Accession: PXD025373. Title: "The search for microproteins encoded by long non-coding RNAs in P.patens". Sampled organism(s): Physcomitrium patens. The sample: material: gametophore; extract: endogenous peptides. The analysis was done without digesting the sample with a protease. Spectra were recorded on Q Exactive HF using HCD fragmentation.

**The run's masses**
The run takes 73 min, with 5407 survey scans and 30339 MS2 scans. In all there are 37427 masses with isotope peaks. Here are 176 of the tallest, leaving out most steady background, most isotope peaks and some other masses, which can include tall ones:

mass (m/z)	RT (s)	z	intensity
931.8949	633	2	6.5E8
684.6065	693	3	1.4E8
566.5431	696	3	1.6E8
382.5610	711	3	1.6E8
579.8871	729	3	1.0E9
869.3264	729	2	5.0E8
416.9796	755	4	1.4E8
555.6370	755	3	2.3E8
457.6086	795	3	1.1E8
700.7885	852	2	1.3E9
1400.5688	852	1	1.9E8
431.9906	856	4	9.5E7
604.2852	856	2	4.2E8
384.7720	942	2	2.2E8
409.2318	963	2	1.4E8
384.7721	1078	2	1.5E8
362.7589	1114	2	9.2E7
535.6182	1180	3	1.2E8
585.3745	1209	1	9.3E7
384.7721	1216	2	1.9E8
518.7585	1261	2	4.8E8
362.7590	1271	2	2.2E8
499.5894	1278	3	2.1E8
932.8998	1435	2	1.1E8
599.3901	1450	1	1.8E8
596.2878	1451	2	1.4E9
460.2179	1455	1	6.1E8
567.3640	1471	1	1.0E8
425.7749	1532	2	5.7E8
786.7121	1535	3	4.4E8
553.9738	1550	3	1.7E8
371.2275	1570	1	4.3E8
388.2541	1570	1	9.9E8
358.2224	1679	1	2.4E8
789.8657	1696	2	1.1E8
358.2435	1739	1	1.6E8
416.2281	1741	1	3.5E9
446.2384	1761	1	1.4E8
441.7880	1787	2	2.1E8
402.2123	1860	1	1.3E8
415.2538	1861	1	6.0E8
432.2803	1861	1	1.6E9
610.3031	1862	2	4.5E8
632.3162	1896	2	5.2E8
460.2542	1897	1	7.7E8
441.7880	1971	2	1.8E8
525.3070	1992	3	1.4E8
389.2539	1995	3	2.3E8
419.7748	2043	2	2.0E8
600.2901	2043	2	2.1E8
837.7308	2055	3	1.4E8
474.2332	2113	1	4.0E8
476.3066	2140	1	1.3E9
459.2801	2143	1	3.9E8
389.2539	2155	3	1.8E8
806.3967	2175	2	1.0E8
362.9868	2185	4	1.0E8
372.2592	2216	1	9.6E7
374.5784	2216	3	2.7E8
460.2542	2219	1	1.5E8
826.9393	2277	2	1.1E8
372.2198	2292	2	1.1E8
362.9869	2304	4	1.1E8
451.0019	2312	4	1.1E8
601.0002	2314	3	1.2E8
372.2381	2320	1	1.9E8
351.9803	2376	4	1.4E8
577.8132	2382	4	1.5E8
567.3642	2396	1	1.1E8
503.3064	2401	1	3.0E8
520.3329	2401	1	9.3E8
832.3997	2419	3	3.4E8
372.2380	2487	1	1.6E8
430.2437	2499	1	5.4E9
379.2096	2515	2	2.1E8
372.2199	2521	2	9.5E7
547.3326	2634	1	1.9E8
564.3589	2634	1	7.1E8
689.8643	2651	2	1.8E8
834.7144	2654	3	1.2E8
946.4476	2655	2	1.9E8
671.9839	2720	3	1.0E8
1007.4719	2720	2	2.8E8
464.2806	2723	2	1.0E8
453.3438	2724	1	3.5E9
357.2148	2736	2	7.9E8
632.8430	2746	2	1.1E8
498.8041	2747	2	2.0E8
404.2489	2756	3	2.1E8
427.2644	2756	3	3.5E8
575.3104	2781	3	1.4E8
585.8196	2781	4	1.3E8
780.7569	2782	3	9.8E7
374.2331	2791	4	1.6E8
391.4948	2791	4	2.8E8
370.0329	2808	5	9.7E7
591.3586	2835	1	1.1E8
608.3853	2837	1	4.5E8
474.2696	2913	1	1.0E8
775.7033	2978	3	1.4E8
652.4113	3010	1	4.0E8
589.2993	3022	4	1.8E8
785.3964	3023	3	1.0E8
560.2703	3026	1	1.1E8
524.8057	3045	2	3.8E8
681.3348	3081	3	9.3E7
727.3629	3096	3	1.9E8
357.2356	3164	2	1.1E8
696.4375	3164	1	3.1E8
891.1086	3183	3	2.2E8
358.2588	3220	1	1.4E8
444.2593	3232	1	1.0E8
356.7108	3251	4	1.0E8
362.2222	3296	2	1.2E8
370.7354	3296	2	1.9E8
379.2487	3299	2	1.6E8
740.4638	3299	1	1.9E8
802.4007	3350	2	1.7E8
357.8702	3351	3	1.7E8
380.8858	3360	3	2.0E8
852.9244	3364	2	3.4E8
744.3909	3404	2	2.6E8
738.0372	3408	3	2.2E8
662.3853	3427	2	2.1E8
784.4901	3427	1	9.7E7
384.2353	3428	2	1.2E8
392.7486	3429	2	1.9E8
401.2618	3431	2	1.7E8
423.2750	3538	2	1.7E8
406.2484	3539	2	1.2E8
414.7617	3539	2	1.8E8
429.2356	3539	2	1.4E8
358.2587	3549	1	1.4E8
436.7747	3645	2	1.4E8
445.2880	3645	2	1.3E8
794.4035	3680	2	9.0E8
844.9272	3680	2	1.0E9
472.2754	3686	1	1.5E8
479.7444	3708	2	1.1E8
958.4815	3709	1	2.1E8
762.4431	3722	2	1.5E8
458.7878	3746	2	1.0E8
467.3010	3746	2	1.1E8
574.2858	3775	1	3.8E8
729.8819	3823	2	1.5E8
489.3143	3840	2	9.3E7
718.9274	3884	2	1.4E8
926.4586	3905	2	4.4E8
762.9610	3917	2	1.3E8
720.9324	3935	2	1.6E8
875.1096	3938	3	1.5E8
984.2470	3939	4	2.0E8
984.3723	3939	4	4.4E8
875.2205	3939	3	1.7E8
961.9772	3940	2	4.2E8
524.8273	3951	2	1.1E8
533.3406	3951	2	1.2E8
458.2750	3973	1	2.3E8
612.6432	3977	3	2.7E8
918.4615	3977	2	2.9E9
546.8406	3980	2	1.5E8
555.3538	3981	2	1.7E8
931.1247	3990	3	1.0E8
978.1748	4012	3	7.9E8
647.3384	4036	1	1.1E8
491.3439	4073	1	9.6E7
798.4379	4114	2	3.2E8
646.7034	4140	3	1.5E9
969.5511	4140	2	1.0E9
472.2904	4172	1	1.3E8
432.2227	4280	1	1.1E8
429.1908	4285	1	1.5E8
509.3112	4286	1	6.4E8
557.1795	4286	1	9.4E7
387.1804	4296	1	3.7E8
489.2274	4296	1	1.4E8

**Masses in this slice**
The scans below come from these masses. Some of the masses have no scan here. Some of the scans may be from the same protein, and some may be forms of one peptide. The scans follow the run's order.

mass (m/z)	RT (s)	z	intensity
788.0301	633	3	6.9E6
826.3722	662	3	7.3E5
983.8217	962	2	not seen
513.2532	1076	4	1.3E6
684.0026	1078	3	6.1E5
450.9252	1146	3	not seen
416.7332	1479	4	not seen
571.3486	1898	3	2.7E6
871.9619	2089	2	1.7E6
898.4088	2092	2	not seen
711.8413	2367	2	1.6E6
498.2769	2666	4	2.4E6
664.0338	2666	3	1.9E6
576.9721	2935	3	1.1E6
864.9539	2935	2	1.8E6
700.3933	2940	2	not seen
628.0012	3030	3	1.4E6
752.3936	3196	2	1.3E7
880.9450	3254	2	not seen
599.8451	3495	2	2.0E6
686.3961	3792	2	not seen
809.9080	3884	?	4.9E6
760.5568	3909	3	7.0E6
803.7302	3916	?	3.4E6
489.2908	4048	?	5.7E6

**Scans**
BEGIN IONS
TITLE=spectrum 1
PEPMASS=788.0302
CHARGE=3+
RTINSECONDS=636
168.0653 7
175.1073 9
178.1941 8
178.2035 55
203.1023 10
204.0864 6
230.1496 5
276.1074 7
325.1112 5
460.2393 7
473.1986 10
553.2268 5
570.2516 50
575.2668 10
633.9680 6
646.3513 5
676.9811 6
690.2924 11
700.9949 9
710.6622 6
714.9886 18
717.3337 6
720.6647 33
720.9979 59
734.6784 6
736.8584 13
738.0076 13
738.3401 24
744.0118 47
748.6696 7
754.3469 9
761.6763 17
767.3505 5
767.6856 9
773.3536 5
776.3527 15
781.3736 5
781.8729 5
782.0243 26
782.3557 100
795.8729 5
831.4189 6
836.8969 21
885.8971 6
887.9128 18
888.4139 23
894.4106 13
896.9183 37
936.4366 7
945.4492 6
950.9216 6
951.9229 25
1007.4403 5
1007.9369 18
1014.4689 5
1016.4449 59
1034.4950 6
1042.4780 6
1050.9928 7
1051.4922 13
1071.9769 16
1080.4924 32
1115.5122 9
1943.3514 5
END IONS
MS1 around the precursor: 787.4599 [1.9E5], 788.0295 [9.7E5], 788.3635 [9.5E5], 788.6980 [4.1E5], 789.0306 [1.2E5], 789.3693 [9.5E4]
Peptide candidates:
- TTKEDDAESRGSGVKSGSPPNEN: 99%
Source protein: Rubredoxin-like domain-containing protein (LOC112291204, A9U4A9)
Fragment matches: 175.1073 a2; 203.1023 b2; 230.1496 internal-TK; 460.2393 b4; 473.1986 y4; 553.2268 y5-17; 570.2516 y5; 575.2668 b5; 690.2924 b6; 717.3337 b14(2+); 720.6647 y21(3+); 720.9979 y21(3+)+i; 736.8584 y15(2+); 754.3469 y22(3+); 781.3736 b15(2+); 781.8729 b15(2+)+i; 782.0243 precursor-18(3+); 782.3557 precursor-17(3+); 836.8969 y17(2+); 885.8971 y18-17(2+); 887.9128 b18-18(2+); 888.4139 b18-18(2+)+i; 894.4106 y18(2+); 896.9183 b18(2+); 936.4366 b19-18(2+); 945.4492 b19(2+); 951.9229 y19(2+); 1007.4403 y20-18(2+); 1007.9369 y20-17(2+); 1016.4449 y20(2+); 1042.4780 b21-17(2+); 1050.9928 b21(2+); 1051.4922 b21(2+)+i; 1071.9769 y21-17(2+); 1080.4924 y21(2+); 1115.5122 b22(2+)

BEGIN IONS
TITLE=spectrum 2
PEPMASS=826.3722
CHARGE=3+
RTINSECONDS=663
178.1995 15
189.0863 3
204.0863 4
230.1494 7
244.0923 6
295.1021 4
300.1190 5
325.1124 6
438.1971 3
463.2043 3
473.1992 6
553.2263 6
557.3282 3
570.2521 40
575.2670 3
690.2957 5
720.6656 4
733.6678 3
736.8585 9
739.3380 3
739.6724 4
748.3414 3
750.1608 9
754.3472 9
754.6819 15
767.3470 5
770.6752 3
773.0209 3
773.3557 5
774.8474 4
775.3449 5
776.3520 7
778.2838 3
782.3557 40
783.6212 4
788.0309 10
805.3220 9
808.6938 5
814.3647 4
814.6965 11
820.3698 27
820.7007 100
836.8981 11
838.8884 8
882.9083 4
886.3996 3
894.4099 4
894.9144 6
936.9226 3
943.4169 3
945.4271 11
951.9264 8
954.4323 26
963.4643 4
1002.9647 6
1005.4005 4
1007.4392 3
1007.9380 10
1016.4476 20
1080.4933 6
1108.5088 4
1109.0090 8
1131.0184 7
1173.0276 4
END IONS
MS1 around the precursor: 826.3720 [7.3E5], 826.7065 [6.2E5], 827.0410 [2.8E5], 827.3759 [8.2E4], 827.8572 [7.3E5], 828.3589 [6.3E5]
Relative to scan 1, this peptide measures about 115.03 Da heavier. The peaks in common include scan 1's y15(2+), y17(2+), y18(2+), y19(2+), y20(2+), y21(2+), y21(3+) and y22(3+). Shifted by that mass, divided by the ion's charge: that scan's b4 to 575.2670 (b5 here), b5 to 690.2957 (b6 here), b6 to 805.3220 (b7 here), b14(2+) to 774.8474 (b15(2+) here), b15(2+) to 838.8884 (b16(2+) here).
Peptide candidates:
- DTTKEDDAESRGSGVKSGSPPNEN: 99%
Source protein: Rubredoxin-like domain-containing protein (LOC112291204, A9U4A9)
Fragment matches: 189.0863 a2; 230.1494 internal-TK; 244.0923 y2-18; 300.1190 b3-18; 438.1971 internal-PPNE; 473.1992 y4; 553.2263 y5-17; 570.2521 y5; 575.2670 b5; 690.2957 b6; 720.6656 y21(3+); 736.8585 y15(2+); 754.3472 y22(3+); 754.6819 y22(3+)+i; 774.8474 b15(2+); 775.3449 b15(2+)+i; 788.0309 y23(3+); 805.3220 b7; 820.3698 precursor-18(3+); 820.7007 precursor-17(3+); 836.8981 y17(2+); 838.8884 b16(2+); 894.4099 y18(2+); 894.9144 y18(2+)+i; 943.4169 y19-17(2+); 945.4271 b19-18(2+); 951.9264 y19(2+); 954.4323 b19(2+); 1002.9647 b20(2+); 1005.4005 b9; 1007.4392 y20-18(2+); 1007.9380 y20-17(2+); 1016.4476 y20(2+); 1080.4933 y21(2+); 1108.5088 b22(2+); 1109.0090 b22(2+)+i; 1131.0184 y22(2+); 1173.0276 b23(2+)

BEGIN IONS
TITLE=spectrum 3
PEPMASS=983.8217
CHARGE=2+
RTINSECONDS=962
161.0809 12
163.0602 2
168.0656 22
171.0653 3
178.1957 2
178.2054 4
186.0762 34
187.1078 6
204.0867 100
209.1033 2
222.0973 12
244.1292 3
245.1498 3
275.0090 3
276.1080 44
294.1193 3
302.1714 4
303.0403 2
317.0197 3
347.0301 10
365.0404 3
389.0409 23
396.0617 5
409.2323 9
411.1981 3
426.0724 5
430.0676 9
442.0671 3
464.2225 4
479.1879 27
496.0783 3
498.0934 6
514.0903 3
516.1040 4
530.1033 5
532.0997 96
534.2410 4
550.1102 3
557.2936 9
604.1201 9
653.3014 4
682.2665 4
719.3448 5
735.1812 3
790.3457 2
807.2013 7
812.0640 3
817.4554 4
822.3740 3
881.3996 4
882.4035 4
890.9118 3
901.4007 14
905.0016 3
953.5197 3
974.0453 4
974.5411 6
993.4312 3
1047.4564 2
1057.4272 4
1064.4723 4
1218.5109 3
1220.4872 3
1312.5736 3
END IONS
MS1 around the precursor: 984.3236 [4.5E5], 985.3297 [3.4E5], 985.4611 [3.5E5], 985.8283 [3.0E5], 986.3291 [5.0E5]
Peptide candidates: unassigned

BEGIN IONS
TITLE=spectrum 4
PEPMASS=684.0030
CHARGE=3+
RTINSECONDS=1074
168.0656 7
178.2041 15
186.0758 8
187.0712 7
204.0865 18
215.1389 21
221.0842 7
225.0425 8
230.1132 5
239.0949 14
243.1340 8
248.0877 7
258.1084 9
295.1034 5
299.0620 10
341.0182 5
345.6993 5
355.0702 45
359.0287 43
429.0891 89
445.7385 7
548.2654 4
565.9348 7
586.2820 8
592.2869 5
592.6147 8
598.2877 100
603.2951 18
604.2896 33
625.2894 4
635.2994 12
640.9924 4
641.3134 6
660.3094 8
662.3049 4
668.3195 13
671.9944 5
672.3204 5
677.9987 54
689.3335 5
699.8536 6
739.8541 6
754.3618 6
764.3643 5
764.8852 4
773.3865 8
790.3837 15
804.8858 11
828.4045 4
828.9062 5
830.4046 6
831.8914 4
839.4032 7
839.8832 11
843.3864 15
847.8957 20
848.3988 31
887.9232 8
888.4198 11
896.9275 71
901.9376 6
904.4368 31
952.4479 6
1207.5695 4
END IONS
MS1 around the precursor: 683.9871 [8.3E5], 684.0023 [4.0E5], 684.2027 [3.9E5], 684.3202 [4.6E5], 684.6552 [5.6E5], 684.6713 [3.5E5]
Peptide candidates:
- EILDTTKEDDAESRGSGVK: 99%
Source protein: Rubredoxin-like domain-containing protein (LOC112291204, A9U4A9)
Fragment matches: 215.1389 a2; 243.1340 b2; 345.6993 y7(2+); 445.7385 y9(2+); 603.2951 y17(3+); 625.2894 y12(2+); 640.9924 y18(3+); 677.9987 precursor-18(3+); 689.3335 y13(2+); 739.8541 y14(2+); 790.3837 y15(2+); 847.8957 y16(2+); 848.3988 y16(2+)+i; 904.4368 y17(2+); 952.4479 b18(2+)

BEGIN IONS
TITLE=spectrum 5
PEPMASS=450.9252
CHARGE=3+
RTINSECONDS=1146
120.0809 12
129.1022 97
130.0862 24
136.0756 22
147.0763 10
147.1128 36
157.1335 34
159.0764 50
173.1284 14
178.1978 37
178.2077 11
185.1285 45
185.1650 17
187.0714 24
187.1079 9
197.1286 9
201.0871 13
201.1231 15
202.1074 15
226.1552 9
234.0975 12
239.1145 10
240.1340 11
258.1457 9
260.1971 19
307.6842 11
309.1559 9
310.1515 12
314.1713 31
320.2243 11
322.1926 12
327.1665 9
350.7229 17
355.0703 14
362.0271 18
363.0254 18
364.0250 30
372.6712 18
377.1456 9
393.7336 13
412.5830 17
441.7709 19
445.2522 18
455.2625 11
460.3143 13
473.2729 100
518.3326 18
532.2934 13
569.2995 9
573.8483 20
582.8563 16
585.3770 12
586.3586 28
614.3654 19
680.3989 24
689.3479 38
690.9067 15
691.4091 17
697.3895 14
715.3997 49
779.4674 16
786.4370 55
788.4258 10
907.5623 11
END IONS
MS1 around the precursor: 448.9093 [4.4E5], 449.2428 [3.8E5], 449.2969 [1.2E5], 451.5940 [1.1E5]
Peptide candidates:
- DAEKKVGYTVLK: 99%
Source protein: Bet v I/Major latex protein domain-containing protein (LOC112284867, A0A7I4E8Q7)
Fragment matches: 129.1022 y1-18; 130.0862 y1-17; 136.0756 Imm-Y; 147.1128 y1; 159.0764 a2; 187.0714 b2; 260.1971 y2; 412.5830 y11(3+); 445.2522 precursor-17(3+); 460.3143 y4; 518.3326 y9(2+); 573.8483 y10-18(2+); 582.8563 y10(2+); 680.3989 y6; 779.4674 y7; 907.5623 y8

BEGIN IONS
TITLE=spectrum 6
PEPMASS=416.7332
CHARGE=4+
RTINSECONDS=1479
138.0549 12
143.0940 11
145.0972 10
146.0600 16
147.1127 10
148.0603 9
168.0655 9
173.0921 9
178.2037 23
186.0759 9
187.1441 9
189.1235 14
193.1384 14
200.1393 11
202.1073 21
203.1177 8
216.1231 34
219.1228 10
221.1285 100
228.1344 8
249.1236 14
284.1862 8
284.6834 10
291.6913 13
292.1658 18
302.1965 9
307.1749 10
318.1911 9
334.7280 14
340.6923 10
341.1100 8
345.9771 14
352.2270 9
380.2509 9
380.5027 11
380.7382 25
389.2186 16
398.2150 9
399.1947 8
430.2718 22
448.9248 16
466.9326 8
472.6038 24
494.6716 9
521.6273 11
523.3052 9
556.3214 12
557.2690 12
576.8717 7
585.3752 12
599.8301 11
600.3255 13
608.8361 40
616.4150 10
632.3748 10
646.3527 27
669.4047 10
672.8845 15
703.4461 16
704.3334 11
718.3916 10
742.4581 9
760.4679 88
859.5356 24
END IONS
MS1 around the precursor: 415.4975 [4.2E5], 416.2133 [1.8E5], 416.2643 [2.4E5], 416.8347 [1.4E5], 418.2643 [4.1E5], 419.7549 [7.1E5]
Peptide candidates:
- TFAKGNGEVGSIRISK: 99%
Source protein: Bet v I/Major latex protein domain-containing protein (LOC112284867, A0A7I4E8Q7)
Fragment matches: 147.1127 y1; 200.1393 internal-AK; 221.1285 a2; 249.1236 b2; 292.1658 a3; 352.2270 y6(2+); 380.7382 y7(2+); 430.2718 y8(2+); 448.9248 y13(3+); 472.6038 y14(3+); 521.6273 y15(3+); 523.3052 y10(2+); 599.8301 y12-18(2+); 600.3255 y12-17(2+); 608.8361 y12(2+); 616.4150 y5; 672.8845 y13(2+); 703.4461 y6; 742.4581 y7-18; 760.4679 y7; 859.5356 y8

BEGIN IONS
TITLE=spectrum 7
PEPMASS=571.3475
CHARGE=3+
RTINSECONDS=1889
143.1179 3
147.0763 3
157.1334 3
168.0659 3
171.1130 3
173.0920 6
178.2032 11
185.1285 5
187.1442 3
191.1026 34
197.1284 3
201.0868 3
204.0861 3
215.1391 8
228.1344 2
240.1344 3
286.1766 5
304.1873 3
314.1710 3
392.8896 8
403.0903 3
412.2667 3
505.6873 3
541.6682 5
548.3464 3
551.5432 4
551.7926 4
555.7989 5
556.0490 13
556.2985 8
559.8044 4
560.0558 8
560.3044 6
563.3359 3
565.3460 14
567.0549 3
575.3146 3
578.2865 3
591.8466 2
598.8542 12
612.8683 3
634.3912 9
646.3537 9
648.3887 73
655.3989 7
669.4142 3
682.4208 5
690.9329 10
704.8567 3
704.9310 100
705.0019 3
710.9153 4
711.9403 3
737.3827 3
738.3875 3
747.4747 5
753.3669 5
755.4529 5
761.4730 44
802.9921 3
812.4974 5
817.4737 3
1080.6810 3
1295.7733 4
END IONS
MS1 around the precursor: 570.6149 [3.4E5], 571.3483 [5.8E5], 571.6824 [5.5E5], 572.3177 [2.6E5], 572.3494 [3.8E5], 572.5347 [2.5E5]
Peptide candidates:
- LAEKKIKEAGGAVILTA: 45%
- LAEKKLKEAGGAVILTA: 45%
Source protein: Large ribosomal subunit protein uL15/eL18 domain-containing protein (LOC112282522, A9T2A5)
Fragment matches, assuming the first: 143.1179 internal-AV-28; 157.1334 a2; 171.1130 internal-AV; 173.0920 y2-18; 185.1285 b2; 187.1442 internal-LT-28; 191.1026 y2; 197.1284 internal-LT-18; 201.0868 internal-AE; 215.1391 internal-LT; 228.1344 internal-GAV; 286.1766 a3; 304.1873 y3; 314.1710 b3; 563.3359 b11(2+); 565.3460 precursor-18(3+); 598.8542 b12(2+); 648.3887 b13(2+); 690.9329 y14-18(2+); 704.9310 b14(2+); 755.4529 y15-18(2+); 761.4730 b15(2+); 802.9921 b16-18(2+); 1295.7733 b13

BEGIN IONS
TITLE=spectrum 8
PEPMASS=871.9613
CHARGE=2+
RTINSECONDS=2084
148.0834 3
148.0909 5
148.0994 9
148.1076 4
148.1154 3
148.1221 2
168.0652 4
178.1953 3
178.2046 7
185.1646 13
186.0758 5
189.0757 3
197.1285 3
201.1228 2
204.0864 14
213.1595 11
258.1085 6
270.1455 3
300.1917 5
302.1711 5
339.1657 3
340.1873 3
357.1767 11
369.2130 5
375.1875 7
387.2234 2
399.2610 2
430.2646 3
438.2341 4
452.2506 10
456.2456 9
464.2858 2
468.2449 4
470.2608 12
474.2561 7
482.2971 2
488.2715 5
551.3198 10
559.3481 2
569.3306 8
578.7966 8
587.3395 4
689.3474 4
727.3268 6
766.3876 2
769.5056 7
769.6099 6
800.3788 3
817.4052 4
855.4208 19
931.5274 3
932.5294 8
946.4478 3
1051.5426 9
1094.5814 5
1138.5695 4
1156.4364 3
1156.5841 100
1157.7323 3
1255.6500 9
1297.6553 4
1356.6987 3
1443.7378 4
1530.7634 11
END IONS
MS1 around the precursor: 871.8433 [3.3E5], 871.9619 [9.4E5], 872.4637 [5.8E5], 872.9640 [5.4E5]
Peptide candidates:
- VISSTVPLEQGSDKPVS: 99%
Source protein: Rubredoxin-like domain-containing protein (LOC112291204, A9U4A9)
Fragment matches: 185.1646 a2; 197.1285 internal-VP; 201.1228 internal-IS; 213.1595 b2; 258.1085 internal-EQ; 300.1917 b3; 302.1711 y3; 340.1873 internal-PLE; 369.2130 b4-18; 375.1875 internal-SSTV; 387.2234 b4; 430.2646 y4; 468.2449 internal-PLEQ; 470.2608 b5-18; 488.2715 b5; 559.3481 a6; 569.3306 b6-18; 578.7966 y11(2+); 587.3395 b6; 689.3474 y7; 800.3788 y8-17; 817.4052 y8; 946.4478 y9; 1094.5814 b11-17; 1138.5695 y11-18; 1156.5841 y11; 1255.6500 y12; 1356.6987 y13; 1443.7378 y14; 1530.7634 y15

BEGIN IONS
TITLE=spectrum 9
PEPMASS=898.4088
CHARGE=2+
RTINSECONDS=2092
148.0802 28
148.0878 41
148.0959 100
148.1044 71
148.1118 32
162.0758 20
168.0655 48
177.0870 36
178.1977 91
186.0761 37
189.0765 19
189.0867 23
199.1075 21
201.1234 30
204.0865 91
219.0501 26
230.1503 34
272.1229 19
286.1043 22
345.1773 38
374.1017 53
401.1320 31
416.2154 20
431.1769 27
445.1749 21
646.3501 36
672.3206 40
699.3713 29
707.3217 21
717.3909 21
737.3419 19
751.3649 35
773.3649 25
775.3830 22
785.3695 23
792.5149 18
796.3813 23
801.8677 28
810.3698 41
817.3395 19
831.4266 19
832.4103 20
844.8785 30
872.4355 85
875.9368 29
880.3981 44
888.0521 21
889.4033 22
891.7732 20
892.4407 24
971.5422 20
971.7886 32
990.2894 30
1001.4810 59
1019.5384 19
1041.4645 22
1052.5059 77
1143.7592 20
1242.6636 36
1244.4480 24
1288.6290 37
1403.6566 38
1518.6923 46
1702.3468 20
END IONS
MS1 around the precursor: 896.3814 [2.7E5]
Peptide candidates:
- TKDPETTVESTVDDTSA: 99%
Source protein: Cyanobacterial aminoacyl-tRNA synthetase CAAD domain-containing protein (LOC112278543, A9S7F4)
Fragment matches: 177.0870 y2; 230.1503 b2; 345.1773 b3; 431.1769 internal-TVDD; 672.3206 b6; 773.3649 b7; 810.3698 b15(2+); 844.8785 b16-18(2+); 872.4355 b8; 889.4033 precursor-18(2+); 1001.4810 b9; 1288.6290 b12; 1403.6566 b13; 1518.6923 b14

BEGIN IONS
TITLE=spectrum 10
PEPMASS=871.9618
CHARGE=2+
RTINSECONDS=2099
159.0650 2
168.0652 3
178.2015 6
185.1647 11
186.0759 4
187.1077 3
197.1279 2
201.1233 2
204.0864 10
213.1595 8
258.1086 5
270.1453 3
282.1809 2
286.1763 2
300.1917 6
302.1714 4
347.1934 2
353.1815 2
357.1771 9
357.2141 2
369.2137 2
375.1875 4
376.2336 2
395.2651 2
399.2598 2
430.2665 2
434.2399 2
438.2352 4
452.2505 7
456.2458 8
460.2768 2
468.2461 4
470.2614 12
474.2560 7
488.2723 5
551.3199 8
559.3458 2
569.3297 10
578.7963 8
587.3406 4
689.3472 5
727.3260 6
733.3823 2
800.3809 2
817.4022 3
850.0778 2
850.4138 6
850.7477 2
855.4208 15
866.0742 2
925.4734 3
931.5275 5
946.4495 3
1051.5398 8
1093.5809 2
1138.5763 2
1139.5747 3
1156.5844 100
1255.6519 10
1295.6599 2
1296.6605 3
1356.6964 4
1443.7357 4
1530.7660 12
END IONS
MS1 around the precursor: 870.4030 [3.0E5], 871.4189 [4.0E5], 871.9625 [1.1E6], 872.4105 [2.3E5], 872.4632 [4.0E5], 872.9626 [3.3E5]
The same precursor as scan 8 and at about the same time. The peaks in common include scan 8's y8, y9, y11, y11(2+), y12, y13, y14 and y15.
Peptide candidates:
- VISSTVPLEQGSDKPVS: 99%
Source protein: Rubredoxin-like domain-containing protein (LOC112291204, A9U4A9)
Fragment matches: 185.1647 a2; 187.1077 y2-18; 197.1279 internal-VP; 201.1233 internal-IS; 213.1595 b2; 258.1086 internal-EQ; 282.1809 b3-18; 300.1917 b3; 302.1714 y3; 369.2137 b4-18; 375.1875 internal-SSTV; 430.2665 y4; 460.2768 a5; 468.2461 internal-PLEQ; 470.2614 b5-18; 488.2723 b5; 559.3458 a6; 569.3297 b6-18; 578.7963 y11(2+); 587.3406 b6; 689.3472 y7; 800.3809 y8-17; 817.4022 y8; 946.4495 y9; 1093.5809 b11-18; 1138.5763 y11-18; 1139.5747 y11-18+i; 1156.5844 y11; 1255.6519 y12; 1295.6599 b13-18; 1356.6964 y13; 1443.7357 y14; 1530.7660 y15

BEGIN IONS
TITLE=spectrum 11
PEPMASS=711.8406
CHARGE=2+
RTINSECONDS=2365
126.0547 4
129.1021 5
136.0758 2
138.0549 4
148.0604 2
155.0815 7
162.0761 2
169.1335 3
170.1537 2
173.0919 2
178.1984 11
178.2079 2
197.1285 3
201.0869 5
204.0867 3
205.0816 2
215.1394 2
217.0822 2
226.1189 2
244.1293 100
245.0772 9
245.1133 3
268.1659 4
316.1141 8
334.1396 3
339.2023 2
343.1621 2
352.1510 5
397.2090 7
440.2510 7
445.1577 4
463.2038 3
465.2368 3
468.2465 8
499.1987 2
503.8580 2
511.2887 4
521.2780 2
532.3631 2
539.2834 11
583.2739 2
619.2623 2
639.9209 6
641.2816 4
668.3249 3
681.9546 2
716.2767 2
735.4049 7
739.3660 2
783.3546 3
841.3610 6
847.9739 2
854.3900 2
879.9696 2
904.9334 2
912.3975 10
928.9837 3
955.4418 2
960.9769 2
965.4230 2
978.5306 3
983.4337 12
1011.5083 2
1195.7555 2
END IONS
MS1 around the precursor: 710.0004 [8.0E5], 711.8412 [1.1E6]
Peptide candidates:
- DEAEPVAEAAPVPGA: 99%
Source protein: Small ribosomal subunit protein eS1 (LOC112289262, A9S3W8)
Fragment matches: 155.0815 internal-PG; 169.1335 internal-PV-28; 173.0919 internal-EA-28; 197.1285 internal-PV; 201.0869 internal-EA; 217.0822 a2; 226.1189 y3-18; 244.1293 y3; 245.0772 b2; 268.1659 internal-PVA; 316.1141 b3; 339.2023 internal-AAPV; 343.1621 internal-AEAA; 397.2090 internal-AEPV; 440.2510 y5; 445.1577 b4; 468.2465 internal-PVAEA; 511.2887 y6; 539.2834 internal-PVAEAA; 641.2816 b6; 841.3610 b8; 912.3975 b9; 955.4418 a10; 965.4230 b10-18; 978.5306 y11; 983.4337 b10

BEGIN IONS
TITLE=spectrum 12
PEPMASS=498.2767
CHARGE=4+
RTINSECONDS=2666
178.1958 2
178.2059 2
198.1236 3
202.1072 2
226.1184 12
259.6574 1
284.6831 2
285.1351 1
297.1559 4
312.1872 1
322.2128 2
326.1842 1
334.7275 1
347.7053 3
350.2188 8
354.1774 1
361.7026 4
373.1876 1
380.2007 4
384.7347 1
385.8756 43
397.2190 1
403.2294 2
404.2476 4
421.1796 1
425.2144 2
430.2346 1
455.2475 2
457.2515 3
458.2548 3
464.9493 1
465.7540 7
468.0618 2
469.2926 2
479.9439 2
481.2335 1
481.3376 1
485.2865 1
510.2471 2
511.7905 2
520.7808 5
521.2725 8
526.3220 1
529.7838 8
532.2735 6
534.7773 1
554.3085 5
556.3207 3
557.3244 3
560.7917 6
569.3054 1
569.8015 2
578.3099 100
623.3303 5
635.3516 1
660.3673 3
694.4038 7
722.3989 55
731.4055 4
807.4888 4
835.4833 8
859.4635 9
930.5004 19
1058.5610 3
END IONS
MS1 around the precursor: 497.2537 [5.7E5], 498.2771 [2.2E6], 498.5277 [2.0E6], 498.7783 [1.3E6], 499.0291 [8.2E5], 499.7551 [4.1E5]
Peptide candidates:
- VLHFGPAIPQAGAAKERLD: 99%
Source protein: Bet v I/Major latex protein domain-containing protein (LOC112284867, A0A7I4E8Q7)
Fragment matches: 198.1236 internal-PQ-28; 226.1184 internal-PQ; 285.1351 internal-HF; 297.1559 internal-PQA; 326.1842 b6(2+); 350.2188 b3; 354.1774 internal-PQAG; 361.7026 b7(2+); 373.1876 internal-FGPA; 385.8756 y11(3+); 403.2294 y3; 425.2144 internal-PQAGA; 430.2346 y8(2+); 465.7540 y9(2+); 485.2865 internal-AKER; 520.7808 y10-18(2+); 521.2725 y10-17(2+); 529.7838 y10(2+); 532.2735 y4; 554.3085 b5; 569.3054 y11-18(2+); 569.8015 y11-17(2+); 578.3099 y11(2+); 660.3673 y5; 694.4038 a7; 722.3989 b7; 731.4055 y6; 807.4888 a8; 835.4833 b8; 859.4635 y8; 930.5004 y9; 1058.5610 y10

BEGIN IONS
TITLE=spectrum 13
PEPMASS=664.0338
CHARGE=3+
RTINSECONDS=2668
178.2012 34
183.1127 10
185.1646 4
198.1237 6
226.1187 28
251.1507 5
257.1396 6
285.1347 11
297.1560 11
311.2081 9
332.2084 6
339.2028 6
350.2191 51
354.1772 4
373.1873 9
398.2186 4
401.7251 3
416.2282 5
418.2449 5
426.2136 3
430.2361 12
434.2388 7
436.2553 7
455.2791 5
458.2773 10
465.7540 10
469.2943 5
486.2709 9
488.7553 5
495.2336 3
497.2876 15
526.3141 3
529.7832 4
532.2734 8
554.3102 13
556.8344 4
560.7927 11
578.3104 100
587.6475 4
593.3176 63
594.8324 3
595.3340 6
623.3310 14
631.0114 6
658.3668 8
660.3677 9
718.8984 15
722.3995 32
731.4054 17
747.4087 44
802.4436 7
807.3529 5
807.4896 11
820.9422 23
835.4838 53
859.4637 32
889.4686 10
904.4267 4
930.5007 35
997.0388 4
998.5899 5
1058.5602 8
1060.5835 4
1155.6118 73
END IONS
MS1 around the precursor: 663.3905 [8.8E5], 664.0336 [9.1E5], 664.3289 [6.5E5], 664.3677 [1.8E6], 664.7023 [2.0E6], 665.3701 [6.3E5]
The same neutral mass as scan 12, in a different charge state and at about the same time. Recurring here: scan 12's y6, y8, y8(2+), y9, y9(2+), y10, y10(2+) and y11(2+).
Peptide candidates:
- VLHFGPAIPQAGAAKERLD: 99%
Source protein: Bet v I/Major latex protein domain-containing protein (LOC112284867, A0A7I4E8Q7)
Fragment matches: 185.1646 a2; 198.1237 internal-PQ-28; 226.1187 internal-PQ; 251.1507 internal-LH; 257.1396 internal-HF-28; 285.1347 internal-HF; 297.1560 internal-PQA; 332.2084 b3-18; 339.2028 internal-IPQ; 350.2191 b3; 354.1772 internal-PQAG; 373.1873 internal-FGPA; 398.2186 internal-LHF; 401.7251 y7(2+); 418.2449 b8(2+); 430.2361 y8(2+); 465.7540 y9(2+); 469.2943 a4; 497.2876 b4; 526.3141 a5; 529.7832 y10(2+); 532.2734 y4; 554.3102 b5; 578.3104 y11(2+); 593.3176 y17(3+); 594.8324 b12(2+); 631.0114 y18(3+); 660.3677 y5; 718.8984 y14(2+); 722.3995 b7; 731.4054 y6; 747.4087 y15(2+); 802.4436 y7; 807.4896 a8; 820.9422 y16(2+); 835.4838 b8; 859.4637 y8; 889.4686 y17(2+); 930.5007 y9; 1058.5602 y10; 1155.6118 y11

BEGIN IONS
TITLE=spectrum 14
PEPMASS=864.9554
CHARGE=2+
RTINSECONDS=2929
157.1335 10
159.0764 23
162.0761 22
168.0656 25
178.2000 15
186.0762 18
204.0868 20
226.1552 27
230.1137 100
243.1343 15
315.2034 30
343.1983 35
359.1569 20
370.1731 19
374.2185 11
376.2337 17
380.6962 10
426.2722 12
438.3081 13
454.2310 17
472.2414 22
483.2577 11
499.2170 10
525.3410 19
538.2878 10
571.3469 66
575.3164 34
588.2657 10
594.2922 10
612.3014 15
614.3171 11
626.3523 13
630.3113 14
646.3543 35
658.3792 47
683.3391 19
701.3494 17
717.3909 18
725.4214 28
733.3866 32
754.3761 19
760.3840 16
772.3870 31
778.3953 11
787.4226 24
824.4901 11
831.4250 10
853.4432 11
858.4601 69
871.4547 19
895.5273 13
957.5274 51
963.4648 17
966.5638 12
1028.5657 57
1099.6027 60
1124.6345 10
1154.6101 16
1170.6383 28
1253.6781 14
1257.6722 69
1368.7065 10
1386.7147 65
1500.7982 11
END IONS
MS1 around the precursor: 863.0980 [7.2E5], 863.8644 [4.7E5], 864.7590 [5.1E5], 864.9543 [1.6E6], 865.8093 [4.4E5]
Peptide candidates:
- SAAIESAAAVAESPKLVD: 99%
Source protein: 3-oxoacyl-[acyl-carrier-protein] reductase (LOC112295544, A0A2K1J1R5)
Fragment matches: 159.0764 b2; 226.1552 internal-PK; 230.1137 b3; 243.1343 internal-IE; 315.2034 a4; 343.1983 b4; 359.1569 internal-ESAA; 426.2722 internal-SPKL; 438.3081 internal-PKLV; 454.2310 b5-18; 472.2414 b5; 571.3469 y5; 612.3014 b7-18; 630.3113 b7; 658.3792 y6; 683.3391 b8-18; 701.3494 b8; 754.3761 b9-18; 772.3870 b9; 787.4226 y7; 853.4432 b10-18; 858.4601 y8; 871.4547 b10; 957.5274 y9; 1028.5657 y10; 1099.6027 y11; 1170.6383 y12; 1257.6722 y13; 1368.7065 y14-18; 1386.7147 y14

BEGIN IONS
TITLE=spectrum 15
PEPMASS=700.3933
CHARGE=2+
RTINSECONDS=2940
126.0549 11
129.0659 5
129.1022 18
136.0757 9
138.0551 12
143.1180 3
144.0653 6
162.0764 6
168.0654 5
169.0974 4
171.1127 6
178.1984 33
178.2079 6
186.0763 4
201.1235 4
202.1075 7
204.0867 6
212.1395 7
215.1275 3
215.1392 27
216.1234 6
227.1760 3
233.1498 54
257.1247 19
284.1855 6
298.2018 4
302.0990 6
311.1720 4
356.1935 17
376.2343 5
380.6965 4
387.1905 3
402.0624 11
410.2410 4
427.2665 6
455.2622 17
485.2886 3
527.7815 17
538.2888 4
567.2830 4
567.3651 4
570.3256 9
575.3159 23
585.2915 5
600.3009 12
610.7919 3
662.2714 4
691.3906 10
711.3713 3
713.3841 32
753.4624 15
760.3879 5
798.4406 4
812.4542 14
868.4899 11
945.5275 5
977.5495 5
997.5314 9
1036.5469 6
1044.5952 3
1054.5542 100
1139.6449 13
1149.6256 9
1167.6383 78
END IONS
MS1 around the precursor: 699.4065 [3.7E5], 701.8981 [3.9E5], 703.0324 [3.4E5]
Peptide candidates:
- AGQVVKGLDEGILT: 99%
Source protein: peptidylprolyl isomerase (LOC112280945, A0A7I4FPX0)
Fragment matches: 129.0659 b2; 143.1180 internal-GL-28; 171.1127 internal-GL; 215.1392 y2-18; 227.1760 internal-IL; 233.1498 y2; 257.1247 b3; 302.0990 internal-DEG; 356.1935 b4; 427.2665 a5; 455.2622 b5; 527.7815 b11(2+); 575.3159 b12-18(2+); 691.3906 precursor-18(2+); 753.4624 b8; 868.4899 b9; 945.5275 y9; 997.5314 b10; 1036.5469 b11-18; 1044.5952 y10; 1054.5542 b11; 1139.6449 a12; 1149.6256 b12-18; 1167.6383 b12

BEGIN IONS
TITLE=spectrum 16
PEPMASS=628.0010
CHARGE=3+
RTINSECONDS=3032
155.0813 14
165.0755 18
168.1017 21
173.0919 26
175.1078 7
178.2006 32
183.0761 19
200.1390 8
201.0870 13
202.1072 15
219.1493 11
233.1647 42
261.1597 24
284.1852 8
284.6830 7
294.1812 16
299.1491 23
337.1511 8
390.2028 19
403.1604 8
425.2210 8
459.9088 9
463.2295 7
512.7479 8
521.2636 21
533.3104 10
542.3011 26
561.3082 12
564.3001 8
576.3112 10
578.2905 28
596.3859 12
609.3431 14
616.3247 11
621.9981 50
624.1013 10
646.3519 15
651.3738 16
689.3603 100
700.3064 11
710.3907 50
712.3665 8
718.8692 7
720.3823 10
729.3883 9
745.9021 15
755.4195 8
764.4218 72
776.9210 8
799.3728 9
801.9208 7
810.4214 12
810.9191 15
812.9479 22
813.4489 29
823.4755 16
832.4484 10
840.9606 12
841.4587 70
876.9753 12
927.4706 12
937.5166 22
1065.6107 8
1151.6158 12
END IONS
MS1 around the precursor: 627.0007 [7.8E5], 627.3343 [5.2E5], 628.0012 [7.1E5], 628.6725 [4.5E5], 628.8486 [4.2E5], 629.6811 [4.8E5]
Peptide candidates:
- EAGPPEHVKNITALMFK: 99%
Source protein: Bet v I/Major latex protein domain-containing protein (LOC112284867, A0A7I4E8Q7)
Fragment matches: 155.0813 internal-GP; 173.0919 a2; 183.0761 b2-18; 201.0870 b2; 294.1812 y2; 337.1511 b4-18; 425.2210 y3; 463.2295 internal-PEHV; 521.2636 b10-18(2+); 533.3104 y9(2+); 542.3011 y14(3+); 561.3082 y15(3+); 578.2905 b11-17(2+); 609.3431 y5; 621.9981 precursor-18(3+); 651.3738 y11(2+); 700.3064 b7-18; 710.3907 y6; 720.3823 b14-18(2+); 729.3883 b14(2+); 755.4195 y13-18(2+); 764.4218 y13(2+); 799.3728 b8-18; 812.9479 y14(2+); 813.4489 y14(2+)+i; 823.4755 y7; 832.4484 y15-18(2+); 841.4587 y15(2+); 876.9753 y16(2+); 927.4706 b9-18; 937.5166 y8; 1065.6107 y9

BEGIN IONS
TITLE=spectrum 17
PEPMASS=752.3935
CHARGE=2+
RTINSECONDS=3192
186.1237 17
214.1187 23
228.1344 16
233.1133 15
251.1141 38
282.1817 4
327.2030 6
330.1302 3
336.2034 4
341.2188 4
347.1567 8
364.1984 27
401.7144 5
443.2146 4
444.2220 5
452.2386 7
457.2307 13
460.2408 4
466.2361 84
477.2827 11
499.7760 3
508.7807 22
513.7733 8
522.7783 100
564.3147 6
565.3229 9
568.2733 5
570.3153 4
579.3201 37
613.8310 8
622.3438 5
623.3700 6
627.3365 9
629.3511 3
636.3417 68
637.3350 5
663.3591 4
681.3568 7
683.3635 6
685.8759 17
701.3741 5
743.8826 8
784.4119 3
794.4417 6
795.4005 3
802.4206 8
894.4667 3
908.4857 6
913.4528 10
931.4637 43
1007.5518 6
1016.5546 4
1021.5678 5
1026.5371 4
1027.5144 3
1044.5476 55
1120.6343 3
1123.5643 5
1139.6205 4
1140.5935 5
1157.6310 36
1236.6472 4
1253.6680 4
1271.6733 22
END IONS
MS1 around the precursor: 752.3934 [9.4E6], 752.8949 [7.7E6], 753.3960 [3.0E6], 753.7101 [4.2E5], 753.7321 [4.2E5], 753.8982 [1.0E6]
Peptide candidates:
- (ac)-AHIISHTEILNVD: 99%
Source protein: Bet v I/Major latex protein domain-containing protein (LOC112284867, A0A7I4E8Q7)
Fragment matches: 186.1237 internal-NV-28; 214.1187 internal-NV; 228.1344 internal-LN; 233.1133 y2; 251.1141 b2; 327.2030 internal-LNV; 330.1302 y3-17; 336.2034 a3; 341.2188 internal-ILN; 347.1567 y3; 364.1984 b3; 401.7144 b7(2+); 443.2146 y4-17; 457.2307 b8-18(2+); 460.2408 y4; 466.2361 b8(2+); 477.2827 b4; 513.7733 b9-18(2+); 522.7783 b9(2+); 564.3147 b5; 570.3153 b10-18(2+); 579.3201 b10(2+); 627.3365 y11(2+); 636.3417 b11(2+); 683.3635 b6-18; 685.8759 b12(2+); 701.3741 b6; 743.8826 precursor-17(2+); 784.4119 b7-18; 802.4206 b7; 913.4528 b8-18; 931.4637 b8; 1016.5546 a9; 1026.5371 b9-18; 1027.5144 y9; 1044.5476 b9; 1123.5643 y10-17; 1139.6205 b10-18; 1140.5935 y10; 1157.6310 b10; 1236.6472 y11-17; 1253.6680 y11; 1271.6733 b11

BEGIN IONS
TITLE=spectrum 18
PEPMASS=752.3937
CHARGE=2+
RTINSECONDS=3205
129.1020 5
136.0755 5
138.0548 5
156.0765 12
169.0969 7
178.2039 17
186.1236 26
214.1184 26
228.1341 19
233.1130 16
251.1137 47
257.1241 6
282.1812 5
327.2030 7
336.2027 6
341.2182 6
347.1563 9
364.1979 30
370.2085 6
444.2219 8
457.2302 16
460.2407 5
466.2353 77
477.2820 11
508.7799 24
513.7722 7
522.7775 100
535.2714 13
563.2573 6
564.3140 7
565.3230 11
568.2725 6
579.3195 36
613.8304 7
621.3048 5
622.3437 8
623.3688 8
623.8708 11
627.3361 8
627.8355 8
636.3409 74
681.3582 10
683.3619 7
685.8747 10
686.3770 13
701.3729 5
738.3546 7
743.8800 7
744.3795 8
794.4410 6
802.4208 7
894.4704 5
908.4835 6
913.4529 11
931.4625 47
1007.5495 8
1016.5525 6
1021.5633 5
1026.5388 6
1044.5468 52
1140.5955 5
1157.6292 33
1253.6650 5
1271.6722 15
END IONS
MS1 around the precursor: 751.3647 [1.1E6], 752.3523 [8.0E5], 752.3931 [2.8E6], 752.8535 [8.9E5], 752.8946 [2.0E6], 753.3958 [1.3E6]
Same precursor as scan 17 and at about the same time. Shared peaks include that scan's b11(2+), b12(2+), y2, y3, y4, y10, y11 and y11(2+).
Peptide candidates:
- (ac)-AHIISHTEILNVD: 99%
Source protein: Bet v I/Major latex protein domain-containing protein (LOC112284867, A0A7I4E8Q7)
Fragment matches: 186.1236 internal-NV-28; 214.1184 internal-NV; 228.1341 internal-LN; 233.1130 y2; 251.1137 b2; 327.2030 internal-LNV; 336.2027 a3; 341.2182 internal-ILN; 347.1563 y3; 364.1979 b3; 457.2302 b8-18(2+); 460.2407 y4; 466.2353 b8(2+); 477.2820 b4; 513.7722 b9-18(2+); 522.7775 b9(2+); 564.3140 b5; 579.3195 b10(2+); 627.3361 y11(2+); 627.8355 y11(2+)+i; 636.3409 b11(2+); 683.3619 b6-18; 685.8747 b12(2+); 686.3770 b12(2+)+i; 701.3729 b6; 743.8800 precursor-17(2+); 744.3795 precursor-17(2+)+i; 802.4208 b7; 913.4529 b8-18; 931.4625 b8; 1016.5525 a9; 1026.5388 b9-18; 1044.5468 b9; 1140.5955 y10; 1157.6292 b10; 1253.6650 y11; 1271.6722 b11

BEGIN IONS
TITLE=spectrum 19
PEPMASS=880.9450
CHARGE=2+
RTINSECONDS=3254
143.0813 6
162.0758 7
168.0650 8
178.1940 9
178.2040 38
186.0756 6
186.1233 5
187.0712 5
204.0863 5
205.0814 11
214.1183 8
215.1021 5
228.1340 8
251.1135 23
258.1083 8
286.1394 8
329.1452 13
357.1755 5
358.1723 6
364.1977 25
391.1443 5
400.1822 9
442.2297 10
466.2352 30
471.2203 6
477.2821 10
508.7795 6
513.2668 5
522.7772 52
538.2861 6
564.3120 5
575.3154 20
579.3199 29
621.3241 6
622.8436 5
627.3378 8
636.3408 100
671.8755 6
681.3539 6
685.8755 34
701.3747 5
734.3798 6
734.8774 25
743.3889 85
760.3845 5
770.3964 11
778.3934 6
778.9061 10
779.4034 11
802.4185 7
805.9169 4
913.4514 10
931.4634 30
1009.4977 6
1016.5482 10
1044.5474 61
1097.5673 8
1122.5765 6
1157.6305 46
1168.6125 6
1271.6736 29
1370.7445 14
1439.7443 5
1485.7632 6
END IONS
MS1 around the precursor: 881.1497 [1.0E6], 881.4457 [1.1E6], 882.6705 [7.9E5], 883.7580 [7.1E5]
Against scan 18, this peptide measures about 257.10 Da heavier. Recurring here: that scan's b8(2+), b9, b9(2+), b10, b10(2+), b11, b11(2+) and b12(2+).
Peptide candidates:
- (ac)-AHIISHTEILNVDAAD: 99%
Source protein: Bet v I/Major latex protein domain-containing protein (LOC112284867, A0A7I4E8Q7)
Fragment matches: 143.0813 internal-AA; 186.1233 internal-NV-28; 187.0712 y2-18; 205.0814 y2; 214.1183 internal-NV; 215.1021 internal-VD; 228.1340 internal-LN; 251.1135 b2; 258.1083 y3-18; 286.1394 internal-VDA; 329.1452 internal-NVD; 357.1755 internal-VDAA; 364.1977 b3; 391.1443 y4; 400.1822 internal-NVDA; 442.2297 internal-LNVD; 466.2352 b8(2+); 477.2821 b4; 522.7772 b9(2+); 564.3120 b5; 579.3199 b10(2+); 627.3378 b11-18(2+); 636.3408 b11(2+); 685.8755 b12(2+); 701.3747 b6; 734.3798 b13-18(2+); 734.8774 b13-17(2+); 743.3889 b13(2+); 770.3964 b14-17(2+); 778.9061 b14(2+); 779.4034 b14(2+)+i; 802.4185 b7; 805.9169 b15-17(2+); 913.4514 b8-18; 931.4634 b8; 1016.5482 a9; 1044.5474 b9; 1157.6305 b10; 1271.6736 b11; 1370.7445 b12; 1485.7632 b13

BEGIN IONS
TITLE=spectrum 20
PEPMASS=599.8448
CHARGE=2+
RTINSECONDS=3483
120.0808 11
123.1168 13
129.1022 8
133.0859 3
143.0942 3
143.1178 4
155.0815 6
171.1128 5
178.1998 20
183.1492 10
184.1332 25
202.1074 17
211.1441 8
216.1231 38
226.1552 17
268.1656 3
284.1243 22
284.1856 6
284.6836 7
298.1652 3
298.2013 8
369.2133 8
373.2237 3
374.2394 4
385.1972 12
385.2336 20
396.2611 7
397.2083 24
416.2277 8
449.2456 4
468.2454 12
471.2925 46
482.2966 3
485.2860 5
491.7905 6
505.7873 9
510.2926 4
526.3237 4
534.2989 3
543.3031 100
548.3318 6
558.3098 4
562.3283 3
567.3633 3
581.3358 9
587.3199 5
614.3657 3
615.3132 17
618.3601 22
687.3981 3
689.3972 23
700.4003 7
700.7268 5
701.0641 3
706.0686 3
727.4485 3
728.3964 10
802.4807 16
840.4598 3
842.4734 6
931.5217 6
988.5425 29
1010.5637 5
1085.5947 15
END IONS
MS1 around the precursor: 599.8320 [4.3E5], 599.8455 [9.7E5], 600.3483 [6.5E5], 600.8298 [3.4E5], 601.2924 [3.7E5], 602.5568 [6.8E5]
Peptide candidates:
- IPGELAFPKGLG: 99%
Source protein: peptidylprolyl isomerase (LOC112280945, A0A7I4FPX0)
Fragment matches: 120.0808 Imm-F; 155.0815 internal-PG; 171.1128 y2-18; 183.1492 a2; 211.1441 b2; 226.1552 internal-PK; 268.1656 b3; 284.1243 internal-PGE; 369.2133 a4; 373.2237 internal-FPK; 374.2394 y4; 396.2611 internal-PKGL; 397.2083 b4; 468.2454 internal-PGELA; 471.2925 y5; 482.2966 a5; 505.7873 b10(2+); 510.2926 b5; 534.2989 y11-18(2+); 543.3031 y11(2+); 562.3283 b11(2+); 615.3132 internal-PGELAF; 618.3601 y6; 689.3972 y7; 700.4003 a7; 728.3964 b7; 802.4807 y8; 931.5217 y9; 988.5425 y10; 1010.5637 b10; 1085.5947 y11

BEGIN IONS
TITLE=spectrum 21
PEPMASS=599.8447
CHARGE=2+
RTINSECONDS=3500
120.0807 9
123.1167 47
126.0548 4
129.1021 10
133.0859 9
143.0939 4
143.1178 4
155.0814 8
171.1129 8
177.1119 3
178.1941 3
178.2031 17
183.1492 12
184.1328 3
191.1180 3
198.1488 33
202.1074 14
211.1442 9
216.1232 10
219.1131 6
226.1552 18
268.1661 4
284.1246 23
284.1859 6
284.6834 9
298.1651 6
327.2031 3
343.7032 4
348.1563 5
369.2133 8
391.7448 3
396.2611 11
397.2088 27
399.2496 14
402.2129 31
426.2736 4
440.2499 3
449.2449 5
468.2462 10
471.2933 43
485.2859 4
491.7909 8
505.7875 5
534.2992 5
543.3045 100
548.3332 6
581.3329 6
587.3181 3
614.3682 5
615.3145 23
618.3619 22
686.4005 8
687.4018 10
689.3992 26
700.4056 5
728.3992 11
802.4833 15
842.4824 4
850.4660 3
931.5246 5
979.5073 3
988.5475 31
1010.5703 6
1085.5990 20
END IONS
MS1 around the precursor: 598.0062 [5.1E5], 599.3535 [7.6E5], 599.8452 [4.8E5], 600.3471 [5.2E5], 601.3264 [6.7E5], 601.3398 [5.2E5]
Same precursor as scan 20 and at about the same time. The peaks in common include that scan's y5, y6, y7, y8, y9, y10, y11 and y11(2+).
Peptide candidates:
- IPGELAFPKGLG: 99%
Source protein: peptidylprolyl isomerase (LOC112280945, A0A7I4FPX0)
Fragment matches: 120.0807 Imm-F; 155.0814 internal-PG; 171.1129 y2-18; 183.1492 a2; 191.1180 internal-AF-28; 211.1442 b2; 219.1131 internal-AF; 226.1552 internal-PK; 268.1661 b3; 284.1246 internal-PGE; 369.2133 a4; 396.2611 internal-PKGL; 397.2088 b4; 468.2462 internal-PGELA; 471.2933 y5; 505.7875 b10(2+); 534.2992 y11-18(2+); 543.3045 y11(2+); 581.3329 b6; 615.3145 internal-PGELAF; 618.3619 y6; 689.3992 y7; 700.4056 a7; 728.3992 b7; 802.4833 y8; 931.5246 y9; 988.5475 y10; 1010.5703 b10; 1085.5990 y11

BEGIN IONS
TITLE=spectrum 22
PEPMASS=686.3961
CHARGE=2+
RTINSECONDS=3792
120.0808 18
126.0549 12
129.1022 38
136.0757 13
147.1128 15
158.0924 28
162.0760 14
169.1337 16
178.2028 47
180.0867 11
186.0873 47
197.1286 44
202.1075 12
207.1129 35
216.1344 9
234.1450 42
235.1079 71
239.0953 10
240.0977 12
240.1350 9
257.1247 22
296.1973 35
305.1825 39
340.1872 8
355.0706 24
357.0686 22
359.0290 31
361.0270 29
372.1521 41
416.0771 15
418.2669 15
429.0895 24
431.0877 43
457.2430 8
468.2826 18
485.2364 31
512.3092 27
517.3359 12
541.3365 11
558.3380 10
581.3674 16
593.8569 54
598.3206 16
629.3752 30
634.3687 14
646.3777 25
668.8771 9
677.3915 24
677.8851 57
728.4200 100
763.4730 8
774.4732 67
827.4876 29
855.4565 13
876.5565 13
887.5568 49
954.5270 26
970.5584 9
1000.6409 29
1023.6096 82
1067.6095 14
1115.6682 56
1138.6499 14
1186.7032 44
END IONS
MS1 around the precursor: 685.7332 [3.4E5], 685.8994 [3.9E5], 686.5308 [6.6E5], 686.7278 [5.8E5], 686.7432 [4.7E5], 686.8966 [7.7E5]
Peptide candidates:
- NAADLIKEVIASK: 99%
Source protein: Acyl carrier protein (PHYPA_022568, A0A2K1J5B9)
Fragment matches: 129.1022 y1-18; 147.1128 y1; 158.0924 a2; 186.0873 b2; 216.1344 y2-18; 234.1450 y2; 240.0977 b3-17; 257.1247 b3; 305.1825 y3; 372.1521 b4; 418.2669 y4; 457.2430 a5; 485.2364 b5; 517.3359 y5; 558.3380 y10(2+); 593.8569 y11(2+); 598.3206 b6; 629.3752 y12(2+); 646.3777 y6; 677.3915 precursor-18(2+); 677.8851 precursor-17(2+); 774.4732 y7; 855.4565 b8; 887.5568 y8; 954.5270 b9; 1000.6409 y9; 1067.6095 b10; 1115.6682 y10; 1138.6499 b11; 1186.7032 y11

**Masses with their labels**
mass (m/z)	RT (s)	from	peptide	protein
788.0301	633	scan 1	TTKEDDAESRGSGVKSGSPPNEN	Rubredoxin-like domain-containing protein (A9U4A9)
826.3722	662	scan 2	DTTKEDDAESRGSGVKSGSPPNEN	Rubredoxin-like domain-containing protein (A9U4A9)
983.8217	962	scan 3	unknown	-
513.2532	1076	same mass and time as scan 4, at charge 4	EILDTTKEDDAESRGSGVK	Rubredoxin-like domain-containing protein (A9U4A9)
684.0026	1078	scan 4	EILDTTKEDDAESRGSGVK	Rubredoxin-like domain-containing protein (A9U4A9)
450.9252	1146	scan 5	DAEKKVGYTVLK	Bet v I/Major latex protein domain-containing protein (A0A7I4E8Q7)
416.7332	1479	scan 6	TFAKGNGEVGSIRISK	Bet v I/Major latex protein domain-containing protein (A0A7I4E8Q7)
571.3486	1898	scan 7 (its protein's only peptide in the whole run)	LAEKKIKEAGGAVILTA (I or L uncertain)	Large ribosomal subunit protein uL15/eL18 domain-containing protein (A9T2A5) (rests on one peptide)
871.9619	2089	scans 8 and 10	VISSTVPLEQGSDKPVS	Rubredoxin-like domain-containing protein (A9U4A9)
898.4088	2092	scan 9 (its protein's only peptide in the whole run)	TKDPETTVESTVDDTSA	Cyanobacterial aminoacyl-tRNA synthetase CAAD domain-containing protein (A9S7F4) (rests on one peptide)
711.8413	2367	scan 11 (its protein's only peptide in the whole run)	DEAEPVAEAAPVPGA	Small ribosomal subunit protein eS1 (A9S3W8) (rests on one peptide)
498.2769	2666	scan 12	VLHFGPAIPQAGAAKERLD	Bet v I/Major latex protein domain-containing protein (A0A7I4E8Q7)
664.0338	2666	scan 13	VLHFGPAIPQAGAAKERLD	Bet v I/Major latex protein domain-containing protein (A0A7I4E8Q7)
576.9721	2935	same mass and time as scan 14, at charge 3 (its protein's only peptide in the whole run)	SAAIESAAAVAESPKLVD	3-oxoacyl-[acyl-carrier-protein] reductase (A0A2K1J1R5) (rests on one peptide)
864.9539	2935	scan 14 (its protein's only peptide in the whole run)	SAAIESAAAVAESPKLVD	3-oxoacyl-[acyl-carrier-protein] reductase (A0A2K1J1R5) (rests on one peptide)
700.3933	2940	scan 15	AGQVVKGLDEGILT	peptidylprolyl isomerase (A0A7I4FPX0)
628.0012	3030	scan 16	EAGPPEHVKNITALMFK	Bet v I/Major latex protein domain-containing protein (A0A7I4E8Q7)
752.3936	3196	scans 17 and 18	(ac)-AHIISHTEILNVD	Bet v I/Major latex protein domain-containing protein (A0A7I4E8Q7)
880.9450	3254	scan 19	(ac)-AHIISHTEILNVDAAD	Bet v I/Major latex protein domain-containing protein (A0A7I4E8Q7)
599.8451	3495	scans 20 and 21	IPGELAFPKGLG	peptidylprolyl isomerase (A0A7I4FPX0)
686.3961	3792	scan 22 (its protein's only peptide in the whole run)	NAADLIKEVIASK	Acyl carrier protein (A0A2K1J5B9) (rests on one peptide)
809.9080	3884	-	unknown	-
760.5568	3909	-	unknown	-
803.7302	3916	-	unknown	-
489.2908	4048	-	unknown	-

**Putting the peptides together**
- Scans 1, 2, 4, 8 and 10: 4 peptides of Rubredoxin-like domain-containing protein (LOC112291204, A9U4A9). These scans cover residues 84-100 and 148-174 of its 174 residues.
- Scans 5, 6, 12, 13, 16, 17, 18 and 19: 6 peptides of Bet v I/Major latex protein domain-containing protein (LOC112284867, A0A7I4E8Q7). These scans cover residues 2-17, 54-72, 122-138, 186-201 and 221-232 of its 374 residues.
- Scans 15, 20 and 21: 2 peptides of peptidylprolyl isomerase (LOC112280945, A0A7I4FPX0). These scans cover residues 156-169 and 180-191 of its 222 residues.